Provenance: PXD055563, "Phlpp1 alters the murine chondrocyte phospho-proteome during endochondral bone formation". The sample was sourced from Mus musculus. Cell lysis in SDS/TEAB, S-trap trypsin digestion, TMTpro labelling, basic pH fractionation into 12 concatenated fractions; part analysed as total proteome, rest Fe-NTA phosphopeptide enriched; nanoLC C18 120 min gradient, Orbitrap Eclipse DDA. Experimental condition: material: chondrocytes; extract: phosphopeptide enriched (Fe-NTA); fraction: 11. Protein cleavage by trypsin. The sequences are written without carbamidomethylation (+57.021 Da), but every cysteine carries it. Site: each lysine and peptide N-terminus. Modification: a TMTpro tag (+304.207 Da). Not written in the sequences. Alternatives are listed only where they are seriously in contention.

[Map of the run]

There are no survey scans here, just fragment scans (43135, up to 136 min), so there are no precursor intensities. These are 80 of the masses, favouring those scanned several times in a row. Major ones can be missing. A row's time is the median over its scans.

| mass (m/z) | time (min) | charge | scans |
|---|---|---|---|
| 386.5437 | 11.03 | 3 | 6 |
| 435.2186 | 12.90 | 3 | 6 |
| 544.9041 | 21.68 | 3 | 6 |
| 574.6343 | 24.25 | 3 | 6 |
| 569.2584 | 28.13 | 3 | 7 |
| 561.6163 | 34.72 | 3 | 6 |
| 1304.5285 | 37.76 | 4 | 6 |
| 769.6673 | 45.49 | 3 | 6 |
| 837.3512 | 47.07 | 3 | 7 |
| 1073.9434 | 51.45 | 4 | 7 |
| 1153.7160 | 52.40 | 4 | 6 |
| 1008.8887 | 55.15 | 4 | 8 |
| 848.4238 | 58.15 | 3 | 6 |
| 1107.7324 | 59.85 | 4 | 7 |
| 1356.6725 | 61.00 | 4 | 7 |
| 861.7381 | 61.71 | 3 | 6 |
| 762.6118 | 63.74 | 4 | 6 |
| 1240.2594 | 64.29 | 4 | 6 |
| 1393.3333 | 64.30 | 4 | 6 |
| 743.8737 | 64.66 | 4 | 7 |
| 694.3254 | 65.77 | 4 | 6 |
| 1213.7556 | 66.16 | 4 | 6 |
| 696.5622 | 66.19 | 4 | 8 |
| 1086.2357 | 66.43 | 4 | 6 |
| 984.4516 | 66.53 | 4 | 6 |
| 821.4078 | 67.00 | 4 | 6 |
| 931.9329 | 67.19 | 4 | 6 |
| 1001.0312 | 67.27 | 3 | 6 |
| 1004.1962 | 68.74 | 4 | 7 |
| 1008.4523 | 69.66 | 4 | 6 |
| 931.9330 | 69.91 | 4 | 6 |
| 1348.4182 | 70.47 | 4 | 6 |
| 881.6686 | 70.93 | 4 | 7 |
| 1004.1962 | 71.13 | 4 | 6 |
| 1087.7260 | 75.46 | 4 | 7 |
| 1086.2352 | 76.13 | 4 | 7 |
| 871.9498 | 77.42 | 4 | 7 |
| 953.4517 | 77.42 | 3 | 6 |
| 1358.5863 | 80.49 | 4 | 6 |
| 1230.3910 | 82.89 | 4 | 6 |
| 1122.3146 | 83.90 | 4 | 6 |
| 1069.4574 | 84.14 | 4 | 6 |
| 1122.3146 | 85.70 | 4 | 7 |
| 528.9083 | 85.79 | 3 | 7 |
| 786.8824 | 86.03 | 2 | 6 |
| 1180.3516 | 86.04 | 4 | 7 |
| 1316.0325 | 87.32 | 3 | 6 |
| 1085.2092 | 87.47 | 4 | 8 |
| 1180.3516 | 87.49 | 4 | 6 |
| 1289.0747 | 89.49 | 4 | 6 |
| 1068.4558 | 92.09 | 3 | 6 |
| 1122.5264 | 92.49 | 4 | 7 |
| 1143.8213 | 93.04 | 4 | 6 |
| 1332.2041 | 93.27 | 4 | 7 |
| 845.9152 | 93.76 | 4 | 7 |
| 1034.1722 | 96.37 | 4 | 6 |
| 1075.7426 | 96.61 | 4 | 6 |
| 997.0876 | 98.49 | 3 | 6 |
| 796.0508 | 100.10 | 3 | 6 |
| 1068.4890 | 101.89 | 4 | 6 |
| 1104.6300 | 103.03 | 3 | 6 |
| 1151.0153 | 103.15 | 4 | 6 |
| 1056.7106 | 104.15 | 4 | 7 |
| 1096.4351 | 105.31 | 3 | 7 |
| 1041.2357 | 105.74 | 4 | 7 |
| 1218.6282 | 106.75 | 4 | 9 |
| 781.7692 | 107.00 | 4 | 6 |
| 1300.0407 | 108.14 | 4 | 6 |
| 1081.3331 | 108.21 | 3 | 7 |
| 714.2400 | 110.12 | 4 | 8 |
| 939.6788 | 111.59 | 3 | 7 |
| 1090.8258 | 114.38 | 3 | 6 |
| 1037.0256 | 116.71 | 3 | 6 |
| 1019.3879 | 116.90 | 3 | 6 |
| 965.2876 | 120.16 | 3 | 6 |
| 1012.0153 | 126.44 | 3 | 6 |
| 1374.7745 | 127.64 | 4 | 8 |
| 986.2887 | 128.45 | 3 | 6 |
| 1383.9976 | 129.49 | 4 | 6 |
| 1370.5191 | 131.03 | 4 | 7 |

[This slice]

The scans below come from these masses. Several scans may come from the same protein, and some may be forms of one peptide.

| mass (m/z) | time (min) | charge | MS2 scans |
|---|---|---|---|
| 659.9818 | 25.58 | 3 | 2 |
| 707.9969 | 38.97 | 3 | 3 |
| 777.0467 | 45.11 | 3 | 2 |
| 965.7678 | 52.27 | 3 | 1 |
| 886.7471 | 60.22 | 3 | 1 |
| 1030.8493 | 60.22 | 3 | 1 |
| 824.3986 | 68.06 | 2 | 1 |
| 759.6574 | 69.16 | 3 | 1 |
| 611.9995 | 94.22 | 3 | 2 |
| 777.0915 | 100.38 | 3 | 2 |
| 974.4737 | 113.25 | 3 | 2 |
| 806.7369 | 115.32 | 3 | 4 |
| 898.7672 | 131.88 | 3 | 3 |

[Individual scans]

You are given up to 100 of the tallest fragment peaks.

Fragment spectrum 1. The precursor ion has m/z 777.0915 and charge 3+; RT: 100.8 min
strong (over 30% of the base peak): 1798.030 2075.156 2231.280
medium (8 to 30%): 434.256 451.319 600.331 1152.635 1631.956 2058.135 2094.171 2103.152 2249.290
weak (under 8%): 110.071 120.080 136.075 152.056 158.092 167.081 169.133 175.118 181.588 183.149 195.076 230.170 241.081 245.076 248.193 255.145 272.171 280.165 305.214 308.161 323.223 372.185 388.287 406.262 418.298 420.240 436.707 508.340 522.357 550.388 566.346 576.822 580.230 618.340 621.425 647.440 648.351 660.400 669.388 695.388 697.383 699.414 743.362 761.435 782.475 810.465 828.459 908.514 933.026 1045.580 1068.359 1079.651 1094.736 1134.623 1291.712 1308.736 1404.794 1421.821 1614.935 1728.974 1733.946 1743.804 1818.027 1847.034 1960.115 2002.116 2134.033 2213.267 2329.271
Proposed sequence: EPS[+79.9663]PILRPNLEGSGLLPR, probability 99%
From: E3 ubiquitin-protein ligase TRIM56 (Trim56, Q80VI1)
Matched peaks:
175.118	y1
272.171	y2
699.414	y7
828.459	y8
1152.635	y11
576.822	y11²⁺
1308.736	y12
1421.821	y13
1631.956	y15
434.256	b1
158.092	y1-NH3
255.145	y2-NH3
1134.623	y11-H2O
1291.712	y12-NH3
1404.794	y13-NH3
1614.935	y15-NH3
1798.030	y17-H3PO4
600.331	b3-H3PO4
697.383	b4-H3PO4
810.465	b5-H3PO4
1079.651	b7-H3PO4
1733.946	b14-H3PO4
1847.034	b15-H3PO4
1960.115	b16-H3PO4
406.262	a1
2329.271	parent
305.214	tag ion

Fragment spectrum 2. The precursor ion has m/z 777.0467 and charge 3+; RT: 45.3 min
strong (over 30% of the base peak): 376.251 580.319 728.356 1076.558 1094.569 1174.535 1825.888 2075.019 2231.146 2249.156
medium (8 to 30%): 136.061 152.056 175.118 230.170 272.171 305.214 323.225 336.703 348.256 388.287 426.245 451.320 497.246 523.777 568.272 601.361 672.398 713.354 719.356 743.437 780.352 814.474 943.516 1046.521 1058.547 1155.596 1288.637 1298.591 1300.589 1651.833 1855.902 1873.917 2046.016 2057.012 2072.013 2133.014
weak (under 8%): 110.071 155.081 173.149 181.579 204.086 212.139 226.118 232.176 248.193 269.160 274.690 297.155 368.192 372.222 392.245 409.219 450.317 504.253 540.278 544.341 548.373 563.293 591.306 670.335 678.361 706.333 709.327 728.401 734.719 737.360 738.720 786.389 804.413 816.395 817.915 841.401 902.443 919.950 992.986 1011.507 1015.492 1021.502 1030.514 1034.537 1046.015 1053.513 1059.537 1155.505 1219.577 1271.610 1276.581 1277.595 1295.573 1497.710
Proposed sequence: APAGAAAEPDPSRSS[+79.9663]PGPGPR, probability 75%; APAGAAAEPDPS[+79.9663]RSSPGPGPR, probability 10%; APAGAAAEPDPSRS[+79.9663]SPGPGPR, probability 10%
From: Zinc finger protein ZFPM1 (Zfpm1, O35615)
Matched peaks, taking the likeliest candidate:
175.118	y1
272.171	y2
426.245	y4
580.319	y6
1174.535	y11
376.251	b1
544.341	b3
601.361	b4
672.398	b5
743.437	b6
814.474	b7
943.516	b8
1155.596	b10
409.219	y4-NH3
563.293	y6-NH3
1076.558	y11-H3PO4
1288.637	y13-H3PO4
1855.902	y20-H3PO4
1651.833	b15-H3PO4
348.256	a1
226.118	int. PAG
297.155	int. PAGA
368.192	int. PAGAA
305.214	tag ion

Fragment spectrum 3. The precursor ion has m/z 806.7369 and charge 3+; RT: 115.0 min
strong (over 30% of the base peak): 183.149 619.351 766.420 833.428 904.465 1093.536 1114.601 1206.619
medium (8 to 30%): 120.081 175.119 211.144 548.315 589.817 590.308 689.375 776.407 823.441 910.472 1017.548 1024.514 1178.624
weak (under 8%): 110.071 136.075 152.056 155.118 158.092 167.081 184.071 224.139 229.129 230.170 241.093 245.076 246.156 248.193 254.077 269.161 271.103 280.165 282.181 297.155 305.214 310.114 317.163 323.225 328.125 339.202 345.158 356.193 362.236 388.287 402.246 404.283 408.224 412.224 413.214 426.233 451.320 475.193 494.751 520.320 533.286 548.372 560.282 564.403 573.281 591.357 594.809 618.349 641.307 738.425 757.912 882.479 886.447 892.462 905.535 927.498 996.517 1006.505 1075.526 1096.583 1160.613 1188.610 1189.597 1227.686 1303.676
Proposed sequence: GWAFGSNS[+79.9663]LPIAGSVGMGVAR, probability 99%
From: Protein Smaug homolog 2 (Samd4b, Q80XS6)
Matched peaks:
175.119	y1
246.156	y2
402.246	y4
533.286	y5
590.308	y6
689.375	y7
776.407	y8
833.428	y9
904.465	y10
1017.548	y11
1114.601	y12
1227.686	y13
362.236	b1
548.315	b2
619.351	b3
766.420	b4
823.441	b5
910.472	b6
1024.514	b7
158.092	y1-NH3
229.129	y2-NH3
573.281	y6-NH3
886.447	y10-H2O
1096.583	y12-H2O
892.462	b6-H2O
1006.505	b7-H2O
1093.536	b8-H3PO4
1206.619	b9-H3PO4
1303.676	b10-H3PO4
520.320	a2
591.357	a3
738.425	a4
882.479	a6
996.517	a7
183.149	int. LP-CO
211.144	int. LP
282.181	int. PIA
339.202	int. PIAG
345.158	int. VGMG
426.233	int. PIAGS
120.081	Imm-F
305.214	tag ion

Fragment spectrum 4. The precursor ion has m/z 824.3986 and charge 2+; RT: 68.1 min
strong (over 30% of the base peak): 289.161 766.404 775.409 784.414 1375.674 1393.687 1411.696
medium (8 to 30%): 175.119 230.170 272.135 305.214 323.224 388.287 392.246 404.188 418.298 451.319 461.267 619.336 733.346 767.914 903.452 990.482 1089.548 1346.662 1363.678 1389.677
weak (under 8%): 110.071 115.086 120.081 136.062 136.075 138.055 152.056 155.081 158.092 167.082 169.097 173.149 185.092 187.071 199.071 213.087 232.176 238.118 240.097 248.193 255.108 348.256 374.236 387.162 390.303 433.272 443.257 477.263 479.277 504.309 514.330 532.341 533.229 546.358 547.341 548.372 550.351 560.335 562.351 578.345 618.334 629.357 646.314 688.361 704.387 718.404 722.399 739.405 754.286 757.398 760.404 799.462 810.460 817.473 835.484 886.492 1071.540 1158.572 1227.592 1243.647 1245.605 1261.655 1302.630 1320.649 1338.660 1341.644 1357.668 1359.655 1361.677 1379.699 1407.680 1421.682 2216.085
Proposed sequence: SS[+79.9663]VSGISLEDNR, probability 80%; SSVS[+79.9663]GISLEDNR, probability 15%
From: PDZ and LIM domain protein 4 (Pdlim4, P70271)
Matched peaks, taking the likeliest candidate:
175.119	y1
289.161	y2
404.188	y3
533.229	y4
646.314	y5
733.346	y6
903.452	y8
990.482	y9
1089.548	y10
392.246	b1
158.092	y1-NH3
272.135	y2-NH3
387.162	y3-NH3
1071.540	y10-H2O
1158.572	y11-H3PO4
461.267	b2-H3PO4
560.335	b3-H3PO4
704.387	b5-H3PO4
817.473	b6-H3PO4
1261.655	b10-H3PO4
775.409	parent-H3PO4²⁺
305.214	tag ion

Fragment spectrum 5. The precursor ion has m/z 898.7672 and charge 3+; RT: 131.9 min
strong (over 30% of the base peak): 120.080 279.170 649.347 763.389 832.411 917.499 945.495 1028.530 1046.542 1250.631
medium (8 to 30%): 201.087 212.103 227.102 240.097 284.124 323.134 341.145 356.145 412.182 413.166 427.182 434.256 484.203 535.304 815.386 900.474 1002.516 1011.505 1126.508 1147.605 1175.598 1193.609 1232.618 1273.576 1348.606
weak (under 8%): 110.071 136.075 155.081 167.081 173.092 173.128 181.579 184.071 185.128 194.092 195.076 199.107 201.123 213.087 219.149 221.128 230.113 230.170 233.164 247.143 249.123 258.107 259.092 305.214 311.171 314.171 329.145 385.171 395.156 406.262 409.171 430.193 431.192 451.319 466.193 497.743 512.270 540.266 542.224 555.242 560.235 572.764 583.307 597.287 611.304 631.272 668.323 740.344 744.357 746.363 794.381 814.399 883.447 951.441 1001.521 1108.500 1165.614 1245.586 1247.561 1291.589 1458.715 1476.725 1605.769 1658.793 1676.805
Proposed sequence: ETNNS[+79.9663]LTFGPEEALAEQTVFL, probability 99%
From: T-lymphocyte activation antigen CD80 (Cd80, Q00609)
Matched peaks:
279.170	y2
434.256	b1
535.304	b2
649.347	b3
763.389	b4
1291.589	b8
1348.606	b9
746.363	b4-NH3
832.411	b5-H3PO4
945.495	b6-H3PO4
1046.542	b7-H3PO4
1126.508	b7-H2O
1193.609	b8-H3PO4
1273.576	b8-H2O
1250.631	b9-H3PO4
1476.725	b11-H3PO4
1605.769	b12-H3PO4
1676.805	b13-H3PO4
406.262	a1
155.081	int. GP
173.092	int. EA-CO
173.128	int. TV-CO
185.128	int. AL
199.107	int. PE-CO
201.087	int. EA
201.123	int. TV
212.103	int. QT-H2O
219.149	int. VF-CO
221.128	int. TF-CO
227.102	int. PE
230.113	int. QT
240.097	int. EQ-H2O
247.143	int. VF
249.123	int. TF
258.107	int. EQ
259.092	int. EE
284.124	int. GPE
314.171	int. EAL
329.145	int. AEQ
356.145	int. PEE
413.166	int. GPEE
427.182	int. PEEA
430.193	int. AEQT
431.192	int. FGPE
540.266	int. PEEAL
611.304	int. PEEALA
120.080	Imm-F
305.214	tag ion

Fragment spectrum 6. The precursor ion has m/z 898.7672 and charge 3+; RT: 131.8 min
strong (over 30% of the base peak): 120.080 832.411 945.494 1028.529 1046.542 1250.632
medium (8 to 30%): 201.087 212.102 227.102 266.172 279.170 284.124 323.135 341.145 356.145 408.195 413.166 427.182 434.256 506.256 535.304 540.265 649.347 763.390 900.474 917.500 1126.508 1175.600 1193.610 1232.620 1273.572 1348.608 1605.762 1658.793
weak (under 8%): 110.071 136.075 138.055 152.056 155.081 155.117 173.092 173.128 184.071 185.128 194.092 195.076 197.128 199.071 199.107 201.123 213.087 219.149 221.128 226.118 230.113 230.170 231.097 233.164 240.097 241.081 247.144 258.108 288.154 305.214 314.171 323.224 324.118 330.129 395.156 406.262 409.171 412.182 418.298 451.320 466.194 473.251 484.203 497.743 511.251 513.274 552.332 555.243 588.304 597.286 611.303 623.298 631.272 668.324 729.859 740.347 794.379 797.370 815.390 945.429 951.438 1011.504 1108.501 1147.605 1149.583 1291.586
Same precursor as scan 5 and at about the same time. The peaks in common include scan 5's b1, b2, b3, b4, b8, b9 and y2.
Proposed sequence: ETNNS[+79.9663]LTFGPEEALAEQTVFL, probability 99%
From: T-lymphocyte activation antigen CD80 (Cd80, Q00609)
Matched peaks:
279.170	y2
434.256	b1
535.304	b2
649.347	b3
763.390	b4
1291.586	b8
1348.608	b9
832.411	b5-H3PO4
945.494	b6-H3PO4
1046.542	b7-H3PO4
1126.508	b7-H2O
1193.610	b8-H3PO4
1273.572	b8-H2O
1250.632	b9-H3PO4
1605.762	b12-H3PO4
406.262	a1
155.081	int. GP
173.092	int. EA-CO
173.128	int. TV-CO
185.128	int. AL
199.107	int. PE-CO
201.087	int. EA
201.123	int. TV
212.102	int. QT-H2O
219.149	int. VF-CO
227.102	int. PE
230.113	int. QT
240.097	int. EQ-H2O
247.144	int. VF
258.108	int. EQ
284.124	int. GPE
314.171	int. EAL
330.129	int. EEA
356.145	int. PEE
413.166	int. GPEE
427.182	int. PEEA
540.265	int. PEEAL
611.303	int. PEEALA
120.080	Imm-F
305.214	tag ion

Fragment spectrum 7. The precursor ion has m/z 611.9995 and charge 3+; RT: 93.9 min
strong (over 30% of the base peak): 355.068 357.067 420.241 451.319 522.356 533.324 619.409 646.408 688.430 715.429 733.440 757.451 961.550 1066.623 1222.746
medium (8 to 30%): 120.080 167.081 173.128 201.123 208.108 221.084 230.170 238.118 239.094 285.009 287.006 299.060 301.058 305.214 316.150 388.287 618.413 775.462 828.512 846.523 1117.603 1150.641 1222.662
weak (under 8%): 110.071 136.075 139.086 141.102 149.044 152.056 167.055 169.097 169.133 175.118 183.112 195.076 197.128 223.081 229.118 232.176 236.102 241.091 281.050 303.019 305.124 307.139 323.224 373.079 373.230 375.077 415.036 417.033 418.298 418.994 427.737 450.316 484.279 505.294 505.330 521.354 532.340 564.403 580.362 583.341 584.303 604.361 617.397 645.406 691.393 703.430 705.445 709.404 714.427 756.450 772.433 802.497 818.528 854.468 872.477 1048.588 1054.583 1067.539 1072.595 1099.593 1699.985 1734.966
Proposed sequence: DLISLDSS[+79.9663]PAK, probability 98%
From: Transcription factor SOX-13 (Sox13, Q04891)
Matched peaks:
451.319	y1
522.356	y2
619.409	y3
420.241	b1
533.324	b2
646.408	b3
733.440	b4
846.523	b5
961.550	b6
1048.588	b7
688.430	y4-H3PO4
775.462	y5-H3PO4
715.429	b4-H2O
828.512	b5-H2O
1117.603	b8-H3PO4
505.330	a2
618.413	a3
705.445	a4
818.528	a5
141.102	int. PA-CO
169.097	int. PA
173.128	int. IS-CO
183.112	int. IS-H2O
201.123	int. IS
229.118	int. LD
316.150	int. SLD
305.214	tag ion

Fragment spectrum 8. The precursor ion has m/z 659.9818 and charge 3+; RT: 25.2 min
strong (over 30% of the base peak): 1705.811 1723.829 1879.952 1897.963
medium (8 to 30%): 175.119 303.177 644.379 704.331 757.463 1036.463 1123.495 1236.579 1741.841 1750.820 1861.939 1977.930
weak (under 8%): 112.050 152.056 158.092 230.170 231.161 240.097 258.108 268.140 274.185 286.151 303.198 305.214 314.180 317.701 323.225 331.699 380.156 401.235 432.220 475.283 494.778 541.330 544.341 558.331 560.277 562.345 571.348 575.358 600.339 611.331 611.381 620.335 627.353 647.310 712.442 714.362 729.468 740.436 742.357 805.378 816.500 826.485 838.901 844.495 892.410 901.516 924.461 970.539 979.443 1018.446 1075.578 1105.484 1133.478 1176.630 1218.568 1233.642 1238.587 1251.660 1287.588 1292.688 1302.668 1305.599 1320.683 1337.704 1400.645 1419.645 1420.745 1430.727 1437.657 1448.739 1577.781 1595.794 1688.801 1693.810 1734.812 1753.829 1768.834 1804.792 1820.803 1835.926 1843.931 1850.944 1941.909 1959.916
Proposed sequence: RNS[+79.9663]LSGSSTGSQEQR, probability 98%
From: Serine/threonine-protein kinase WNK4 (Wnk4, Q80UE6)
Matched peaks:
175.119	y1
303.177	y2
432.220	y3
560.277	y4
647.310	y5
704.331	y6
805.378	y7
892.410	y8
979.443	y9
1036.463	y10
1123.495	y11
1236.579	y12
231.161	b1²⁺
575.358	b2
742.357	b3
158.092	y1-NH3
286.151	y2-NH3
1018.446	y10-H2O
1105.484	y11-H2O
1218.568	y12-H2O
1305.599	y13-H3PO4
1419.645	y14-H3PO4
558.331	b2-NH3
644.379	b3-H3PO4
757.463	b4-H3PO4
844.495	b5-H3PO4
924.461	b5-H2O
901.516	b6-H3PO4
494.778	b7-H3PO4²⁺
1075.578	b8-H3PO4
1176.630	b9-H3PO4
1233.642	b10-H3PO4
1320.683	b11-H3PO4
1400.645	b11-H2O
1448.739	b12-H3PO4
1577.781	b13-H3PO4
714.362	a3
1977.930	parent
305.214	tag ion

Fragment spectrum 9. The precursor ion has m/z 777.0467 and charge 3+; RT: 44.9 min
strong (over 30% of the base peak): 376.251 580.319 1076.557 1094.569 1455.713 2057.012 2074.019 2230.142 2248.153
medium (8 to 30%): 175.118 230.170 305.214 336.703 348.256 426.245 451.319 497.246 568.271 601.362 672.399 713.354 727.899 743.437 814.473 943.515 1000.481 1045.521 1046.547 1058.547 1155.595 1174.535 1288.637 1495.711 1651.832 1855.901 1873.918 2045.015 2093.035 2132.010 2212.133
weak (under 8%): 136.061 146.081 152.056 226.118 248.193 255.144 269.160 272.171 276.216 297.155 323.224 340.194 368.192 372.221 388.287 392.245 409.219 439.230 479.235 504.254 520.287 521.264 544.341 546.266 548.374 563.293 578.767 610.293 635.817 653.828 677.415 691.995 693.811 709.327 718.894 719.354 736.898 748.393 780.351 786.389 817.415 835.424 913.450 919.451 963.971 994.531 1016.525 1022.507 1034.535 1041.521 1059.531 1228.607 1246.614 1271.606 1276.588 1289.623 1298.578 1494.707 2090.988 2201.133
Proposed sequence: APAGAAAEPDPSRSS[+79.9663]PGPGPR, probability 85%; APAGAAAEPDPSRS[+79.9663]SPGPGPR, probability 10%
From: Zinc finger protein ZFPM1 (Zfpm1, O35615)
Matched peaks, taking the likeliest candidate:
175.118	y1
272.171	y2
426.245	y4
580.319	y6
1174.535	y11
693.811	y13²⁺
376.251	b1
544.341	b3
601.362	b4
672.399	b5
743.437	b6
814.473	b7
943.515	b8
1155.595	b10
748.393	b13²⁺
255.144	y2-NH3
409.219	y4-NH3
563.293	y6-NH3
1076.557	y11-H3PO4
578.767	y11-H2O²⁺
1288.637	y13-H3PO4
1855.901	y20-H3PO4
1651.832	b15-H3PO4
348.256	a1
226.118	int. PAG
297.155	int. PAGA
368.192	int. PAGAA
439.230	int. PAGAAA
305.214	tag ion

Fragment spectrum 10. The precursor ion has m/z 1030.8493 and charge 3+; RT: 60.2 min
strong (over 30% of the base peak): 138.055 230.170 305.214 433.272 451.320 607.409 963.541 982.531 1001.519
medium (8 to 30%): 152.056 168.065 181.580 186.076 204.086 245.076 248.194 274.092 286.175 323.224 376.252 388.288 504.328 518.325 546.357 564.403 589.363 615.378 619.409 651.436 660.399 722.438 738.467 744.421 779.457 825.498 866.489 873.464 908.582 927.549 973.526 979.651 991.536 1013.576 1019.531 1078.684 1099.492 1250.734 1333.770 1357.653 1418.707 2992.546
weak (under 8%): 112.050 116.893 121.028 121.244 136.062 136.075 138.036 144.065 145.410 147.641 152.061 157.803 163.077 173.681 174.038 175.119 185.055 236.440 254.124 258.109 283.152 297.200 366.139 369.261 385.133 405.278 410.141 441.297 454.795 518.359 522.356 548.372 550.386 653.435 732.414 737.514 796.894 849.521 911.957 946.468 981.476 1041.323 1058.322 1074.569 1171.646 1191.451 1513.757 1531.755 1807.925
Proposed sequence: KGNVAGDT[+79.9663]EDEDSASTSSSLK, probability 95%
From: Bromodomain adjacent to zinc finger domain protein 2B (Baz2b, A2AUY4)
Matched peaks:
451.320	y1
564.403	y2
651.436	y3
738.467	y4
825.498	y5
1013.576	y7
1171.646	y9
737.514	b1
369.261	b1²⁺
908.582	b3
454.795	b3²⁺
504.328	b4²⁺
1078.684	b5
1250.734	b7
1333.770	b8-H3PO4
305.214	tag ion

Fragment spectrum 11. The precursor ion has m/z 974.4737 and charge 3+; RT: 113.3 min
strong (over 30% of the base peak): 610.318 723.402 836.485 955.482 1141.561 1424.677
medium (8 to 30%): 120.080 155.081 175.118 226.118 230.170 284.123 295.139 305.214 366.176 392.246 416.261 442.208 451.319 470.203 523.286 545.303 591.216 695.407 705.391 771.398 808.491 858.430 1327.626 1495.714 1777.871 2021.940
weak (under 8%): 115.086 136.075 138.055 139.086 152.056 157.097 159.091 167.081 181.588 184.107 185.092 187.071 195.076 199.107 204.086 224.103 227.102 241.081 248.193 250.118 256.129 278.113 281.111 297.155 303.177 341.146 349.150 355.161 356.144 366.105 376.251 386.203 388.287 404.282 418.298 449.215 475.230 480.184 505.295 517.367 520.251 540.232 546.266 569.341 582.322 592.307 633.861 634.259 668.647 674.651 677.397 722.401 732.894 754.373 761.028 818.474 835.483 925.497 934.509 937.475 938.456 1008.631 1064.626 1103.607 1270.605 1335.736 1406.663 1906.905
Proposed sequence: SMSLIPTS[+79.9663]PQAPGEWPSPEELGAR, probability 75%; SMSLIPT[+79.9663]SPQAPGEWPSPEELGAR, probability 25%
From: Protein Smaug homolog 2 (Samd4b, Q80XS6)
Matched peaks, taking the likeliest candidate:
175.118	y1
303.177	y3
416.261	y4
545.303	y5
771.398	y7
386.203	y7²⁺
858.430	y8
955.482	y9
1141.561	y10
1270.605	y11
1327.626	y12
1424.677	y13
1495.714	y14
392.246	b1
523.286	b2
610.318	b3
723.402	b4
836.485	b5
754.373	y7-NH3
937.475	y9-H2O
938.456	y9-NH3
1406.663	y13-H2O
592.307	b3-H2O
705.391	b4-H2O
818.474	b5-H2O
1103.607	b8-H3PO4
582.322	a3
695.407	a4
808.491	a5
155.081	int. PG
157.097	int. PS-CO
167.081	int. PS-H2O
185.092	int. PS
187.071	int. GE
199.107	int. PT
226.118	int. PQ
227.102	int. PE
284.123	int. PGE
297.155	int. PQA
355.161	int. APGE
356.144	int. PEE
366.105	int. PTS[+79.9663]
470.203	int. PGEW
540.232	int. PSPEE
591.216	int. PTS[+79.9663]PQ
159.091	Imm-W
305.214	tag ion

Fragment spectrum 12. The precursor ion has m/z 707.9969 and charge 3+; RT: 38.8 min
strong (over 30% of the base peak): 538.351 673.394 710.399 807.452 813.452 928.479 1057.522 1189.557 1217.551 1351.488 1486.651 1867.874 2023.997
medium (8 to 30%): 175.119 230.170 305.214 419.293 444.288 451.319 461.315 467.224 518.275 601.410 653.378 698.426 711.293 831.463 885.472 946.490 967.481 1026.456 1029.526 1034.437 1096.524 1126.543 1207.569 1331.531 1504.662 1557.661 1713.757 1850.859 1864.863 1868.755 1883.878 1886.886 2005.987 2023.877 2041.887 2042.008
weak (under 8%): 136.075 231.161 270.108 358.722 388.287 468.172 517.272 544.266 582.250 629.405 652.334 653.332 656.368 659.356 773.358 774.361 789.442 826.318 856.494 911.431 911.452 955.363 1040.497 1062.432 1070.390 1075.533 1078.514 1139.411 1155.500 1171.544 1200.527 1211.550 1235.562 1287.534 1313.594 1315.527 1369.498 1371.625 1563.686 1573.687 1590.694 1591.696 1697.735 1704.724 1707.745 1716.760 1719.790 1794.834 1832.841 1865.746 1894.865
Proposed sequence: RPAS[+79.9663]DDECPGDSK, probability 99%
From: E3 ubiquitin-protein ligase UHRF2 (Uhrf2, Q7TMI3)
Matched peaks:
451.319	y1
538.351	y2
653.378	y3
710.399	y4
807.452	y5
967.481	y6
1096.524	y7
1211.550	y8
461.315	b1
231.161	b1²⁺
629.405	b3
911.431	b5
1026.456	b6
1155.500	b7
1315.527	b8
789.442	y5-H2O
1078.514	y7-H2O
1563.686	y12-H3PO4
698.426	b4-H3PO4
813.452	b5-H3PO4
928.479	b6-H3PO4
1057.522	b7-H3PO4
1217.551	b8-H3PO4
1371.625	b10-H3PO4
1486.651	b11-H3PO4
1573.687	b12-H3PO4
601.410	a3
1287.534	a8
270.108	int. PGD
305.214	tag ion

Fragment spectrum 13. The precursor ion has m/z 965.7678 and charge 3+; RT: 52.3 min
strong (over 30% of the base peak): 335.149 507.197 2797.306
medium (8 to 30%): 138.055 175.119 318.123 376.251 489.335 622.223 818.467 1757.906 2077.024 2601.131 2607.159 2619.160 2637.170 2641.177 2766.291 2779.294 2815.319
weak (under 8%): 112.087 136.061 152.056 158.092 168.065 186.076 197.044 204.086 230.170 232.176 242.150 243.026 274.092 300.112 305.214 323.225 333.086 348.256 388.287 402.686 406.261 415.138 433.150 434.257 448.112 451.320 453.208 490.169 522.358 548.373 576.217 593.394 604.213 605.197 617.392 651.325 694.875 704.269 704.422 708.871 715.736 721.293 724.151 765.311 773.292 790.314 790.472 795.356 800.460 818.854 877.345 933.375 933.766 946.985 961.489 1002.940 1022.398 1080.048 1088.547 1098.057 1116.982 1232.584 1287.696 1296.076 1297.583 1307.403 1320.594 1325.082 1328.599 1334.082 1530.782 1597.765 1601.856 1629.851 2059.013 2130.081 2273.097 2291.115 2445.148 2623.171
Proposed sequence: ALQSNPSERENVQY[+79.9663]SSVN[+0.9840]GDCR, probability 90%
From: Tumor-associated glycoprotein E4 (Pvr, Q60977)
Matched peaks:
175.119	y1
335.149	y2
507.197	y4
622.223	y5
721.293	y6
376.251	b1
489.335	b2
617.392	b3
704.422	b4
818.467	b5
1287.696	b9
708.871	b10²⁺
1530.782	b11
1629.851	b12
1757.906	b13
158.092	y1-NH3
318.123	y2-NH3
433.150	y3-NH3
490.169	y4-NH3
604.213	y5-H2O
605.197	y5-NH3
704.269	y6-NH3
790.314	y7-H2O
877.345	y8-H2O
800.460	b5-H2O
348.256	a1
790.472	a5
1601.856	a12
242.150	int. LQ
333.086	int. GDC
448.112	int. N[+0.9840]GDC
112.087	Imm-R-NH3
305.214	tag ion

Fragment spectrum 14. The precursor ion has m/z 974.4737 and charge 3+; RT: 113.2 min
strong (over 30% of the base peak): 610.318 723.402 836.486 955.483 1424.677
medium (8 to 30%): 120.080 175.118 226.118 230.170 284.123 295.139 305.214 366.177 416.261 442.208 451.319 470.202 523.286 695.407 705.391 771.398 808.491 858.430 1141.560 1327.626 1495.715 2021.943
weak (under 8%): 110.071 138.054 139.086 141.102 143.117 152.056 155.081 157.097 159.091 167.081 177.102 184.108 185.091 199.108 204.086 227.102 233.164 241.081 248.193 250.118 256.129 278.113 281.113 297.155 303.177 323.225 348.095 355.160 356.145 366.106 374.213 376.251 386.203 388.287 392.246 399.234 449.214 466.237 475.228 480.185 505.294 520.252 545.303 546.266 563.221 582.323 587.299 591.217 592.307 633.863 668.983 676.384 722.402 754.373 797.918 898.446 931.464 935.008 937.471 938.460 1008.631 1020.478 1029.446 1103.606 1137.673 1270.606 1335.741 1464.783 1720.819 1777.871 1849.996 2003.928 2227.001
Proposed sequence: SMSLIPTS[+79.9663]PQAPGEWPSPEELGAR, probability 80%; SMSLIPT[+79.9663]SPQAPGEWPSPEELGAR, probability 20%
From: Protein Smaug homolog 2 (Samd4b, Q80XS6)
Matched peaks, taking the likeliest candidate:
175.118	y1
303.177	y3
416.261	y4
545.303	y5
771.398	y7
386.203	y7²⁺
858.430	y8
955.483	y9
1141.560	y10
1270.606	y11
1327.626	y12
1424.677	y13
1495.715	y14
1720.819	y16
392.246	b1
523.286	b2
610.318	b3
723.402	b4
836.486	b5
399.234	y4-NH3
754.373	y7-NH3
937.471	y9-H2O
938.460	y9-NH3
592.307	b3-H2O
705.391	b4-H2O
1103.606	b8-H3PO4
582.323	a3
695.407	a4
808.491	a5
155.081	int. PG
157.097	int. PS-CO
167.081	int. PS-H2O
185.091	int. PS
199.108	int. PT
226.118	int. PQ
227.102	int. PE
284.123	int. PGE
297.155	int. PQA
348.095	int. PTS[+79.9663]-H2O
355.160	int. APGE
356.145	int. PEE
366.106	int. PTS[+79.9663]
470.202	int. PGEW
591.217	int. PTS[+79.9663]PQ
159.091	Imm-W
305.214	tag ion

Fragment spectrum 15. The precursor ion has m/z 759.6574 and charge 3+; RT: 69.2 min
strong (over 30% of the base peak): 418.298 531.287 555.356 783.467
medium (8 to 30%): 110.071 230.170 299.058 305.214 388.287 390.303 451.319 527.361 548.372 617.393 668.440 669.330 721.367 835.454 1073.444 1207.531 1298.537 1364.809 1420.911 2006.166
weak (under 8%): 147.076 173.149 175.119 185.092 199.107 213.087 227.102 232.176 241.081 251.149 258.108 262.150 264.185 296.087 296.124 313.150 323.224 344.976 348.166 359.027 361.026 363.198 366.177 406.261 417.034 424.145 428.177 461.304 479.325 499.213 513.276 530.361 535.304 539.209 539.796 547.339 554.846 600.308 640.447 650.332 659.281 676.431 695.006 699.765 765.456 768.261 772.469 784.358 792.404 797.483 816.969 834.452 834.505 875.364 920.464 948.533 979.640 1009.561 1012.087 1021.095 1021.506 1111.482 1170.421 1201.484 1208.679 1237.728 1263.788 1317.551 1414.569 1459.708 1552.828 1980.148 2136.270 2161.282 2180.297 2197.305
Proposed sequence: IHIDPES[+79.9663]QDCS[+79.9663]PATSR, probability 99%
From: PDZ and LIM domain protein 4 (Pdlim4, P70271)
Matched peaks:
175.119	y1
262.150	y2
363.198	y3
531.287	y5
418.298	b1
555.356	b2
668.440	b3
783.467	b4
1009.561	b6
513.276	y5-H2O
600.308	y6-H3PO4
875.364	y8-H3PO4
1170.421	y10-H3PO4
765.456	b4-H2O
539.796	b7-H3PO4²⁺
390.303	a1
527.361	a2
640.447	a3
185.092	int. DP-CO
199.107	int. PE-CO
213.087	int. DP
227.102	int. PE
251.149	int. HI
366.177	int. HID
110.071	Imm-H
305.214	tag ion

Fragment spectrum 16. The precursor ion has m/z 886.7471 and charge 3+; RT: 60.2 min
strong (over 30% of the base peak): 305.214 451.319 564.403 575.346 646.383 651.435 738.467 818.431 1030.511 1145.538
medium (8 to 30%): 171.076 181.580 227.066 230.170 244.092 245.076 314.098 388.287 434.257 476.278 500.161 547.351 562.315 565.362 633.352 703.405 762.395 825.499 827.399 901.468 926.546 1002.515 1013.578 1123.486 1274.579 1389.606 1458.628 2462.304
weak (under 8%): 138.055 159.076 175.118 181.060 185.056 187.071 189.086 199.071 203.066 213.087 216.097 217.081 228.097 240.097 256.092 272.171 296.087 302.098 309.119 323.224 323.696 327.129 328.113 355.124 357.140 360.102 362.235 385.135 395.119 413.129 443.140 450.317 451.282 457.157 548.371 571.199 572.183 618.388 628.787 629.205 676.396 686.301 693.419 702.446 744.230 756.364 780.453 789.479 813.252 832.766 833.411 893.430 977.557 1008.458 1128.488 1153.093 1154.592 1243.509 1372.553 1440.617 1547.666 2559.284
Compared with scan 10, this peptide measures about 432.31 Da lighter. Shared peaks include scan 10's y1, y2, y3, y4, y5 and y7. Shifted by that mass: that scan's b3 to 476.278 (b2 here), b5 to 646.383 (b4 here), b7 to 818.431 (b6 here).
Proposed sequence: GNVAGDT[+79.9663]EDEDSASTSSSLK, probability 99%
From: Bromodomain adjacent to zinc finger domain protein 2B (Baz2b, A2AUY4)
Matched peaks:
451.319	y1
564.403	y2
651.435	y3
738.467	y4
825.499	y5
926.546	y6
1013.578	y7
362.235	b1
476.278	b2
575.346	b3
646.383	b4
703.405	b5
818.431	b6
1128.488	b8
1243.509	b9
1372.553	b10
901.468	b7-H3PO4
1030.511	b8-H3PO4
1145.538	b9-H3PO4
1274.579	b10-H3PO4
1389.606	b11-H3PO4
1547.666	b13-H3PO4
547.351	a3
618.388	a4
159.076	int. SA
171.076	int. ST-H2O
185.056	int. DS-H2O
189.086	int. ST
203.066	int. DS
217.081	int. ED-CO
227.066	int. ED-H2O
244.092	int. AGD
245.076	int. ED
360.102	int. DED
305.214	tag ion

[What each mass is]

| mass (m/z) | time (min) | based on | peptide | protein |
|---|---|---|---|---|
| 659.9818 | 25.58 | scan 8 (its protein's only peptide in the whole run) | RNS[+79.9663]LSGSSTGSQEQR | Wnk4 (rests on one peptide) |
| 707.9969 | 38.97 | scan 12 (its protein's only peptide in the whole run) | RPAS[+79.9663]DDECPGDSK | Uhrf2 (rests on one peptide) |
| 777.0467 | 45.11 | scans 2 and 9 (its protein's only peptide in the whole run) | APAGAAAEPDPSRSS[+79.9663]PGPGPR (site uncertain) | Zfpm1 (rests on one peptide) |
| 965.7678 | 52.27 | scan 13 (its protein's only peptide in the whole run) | ALQSNPSERENVQY[+79.9663]SSVN[+0.9840]GDCR | Pvr (rests on one peptide) |
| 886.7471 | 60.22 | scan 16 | GNVAGDT[+79.9663]EDEDSASTSSSLK | Baz2b |
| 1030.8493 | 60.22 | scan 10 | KGNVAGDT[+79.9663]EDEDSASTSSSLK | Baz2b |
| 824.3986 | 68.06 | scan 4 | SS[+79.9663]VSGISLEDNR (site uncertain) | Pdlim4 |
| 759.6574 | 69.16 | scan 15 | IHIDPES[+79.9663]QDCS[+79.9663]PATSR | Pdlim4 |
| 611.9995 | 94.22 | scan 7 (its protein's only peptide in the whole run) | DLISLDSS[+79.9663]PAK | Sox13 (rests on one peptide) |
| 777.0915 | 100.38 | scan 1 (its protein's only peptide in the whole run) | EPS[+79.9663]PILRPNLEGSGLLPR | Trim56 (rests on one peptide) |
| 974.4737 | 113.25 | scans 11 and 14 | SMSLIPTS[+79.9663]PQAPGEWPSPEELGAR (site uncertain) | Samd4b |
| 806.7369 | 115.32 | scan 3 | GWAFGSNS[+79.9663]LPIAGSVGMGVAR | Samd4b |
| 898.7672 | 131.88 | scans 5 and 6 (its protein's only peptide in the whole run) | ETNNS[+79.9663]LTFGPEEALAEQTVFL | Cd80 (rests on one peptide) |

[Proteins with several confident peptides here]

- Scans 3, 11 and 14: 2 peptides of Protein Smaug homolog 2 (Samd4b, Q80XS6). These scans cover residues 236-259 and 543-563 of its 687 residues.
- Scans 4 and 15: 2 peptides of PDZ and LIM domain protein 4 (Pdlim4, P70271). These scans cover residues 101-116 and 118-129 of its 330 residues.
- Scans 10 and 16: 2 peptides of Bromodomain adjacent to zinc finger domain protein 2B (Baz2b, A2AUY4). These scans cover residues 1962-1982 of its 2123 residues.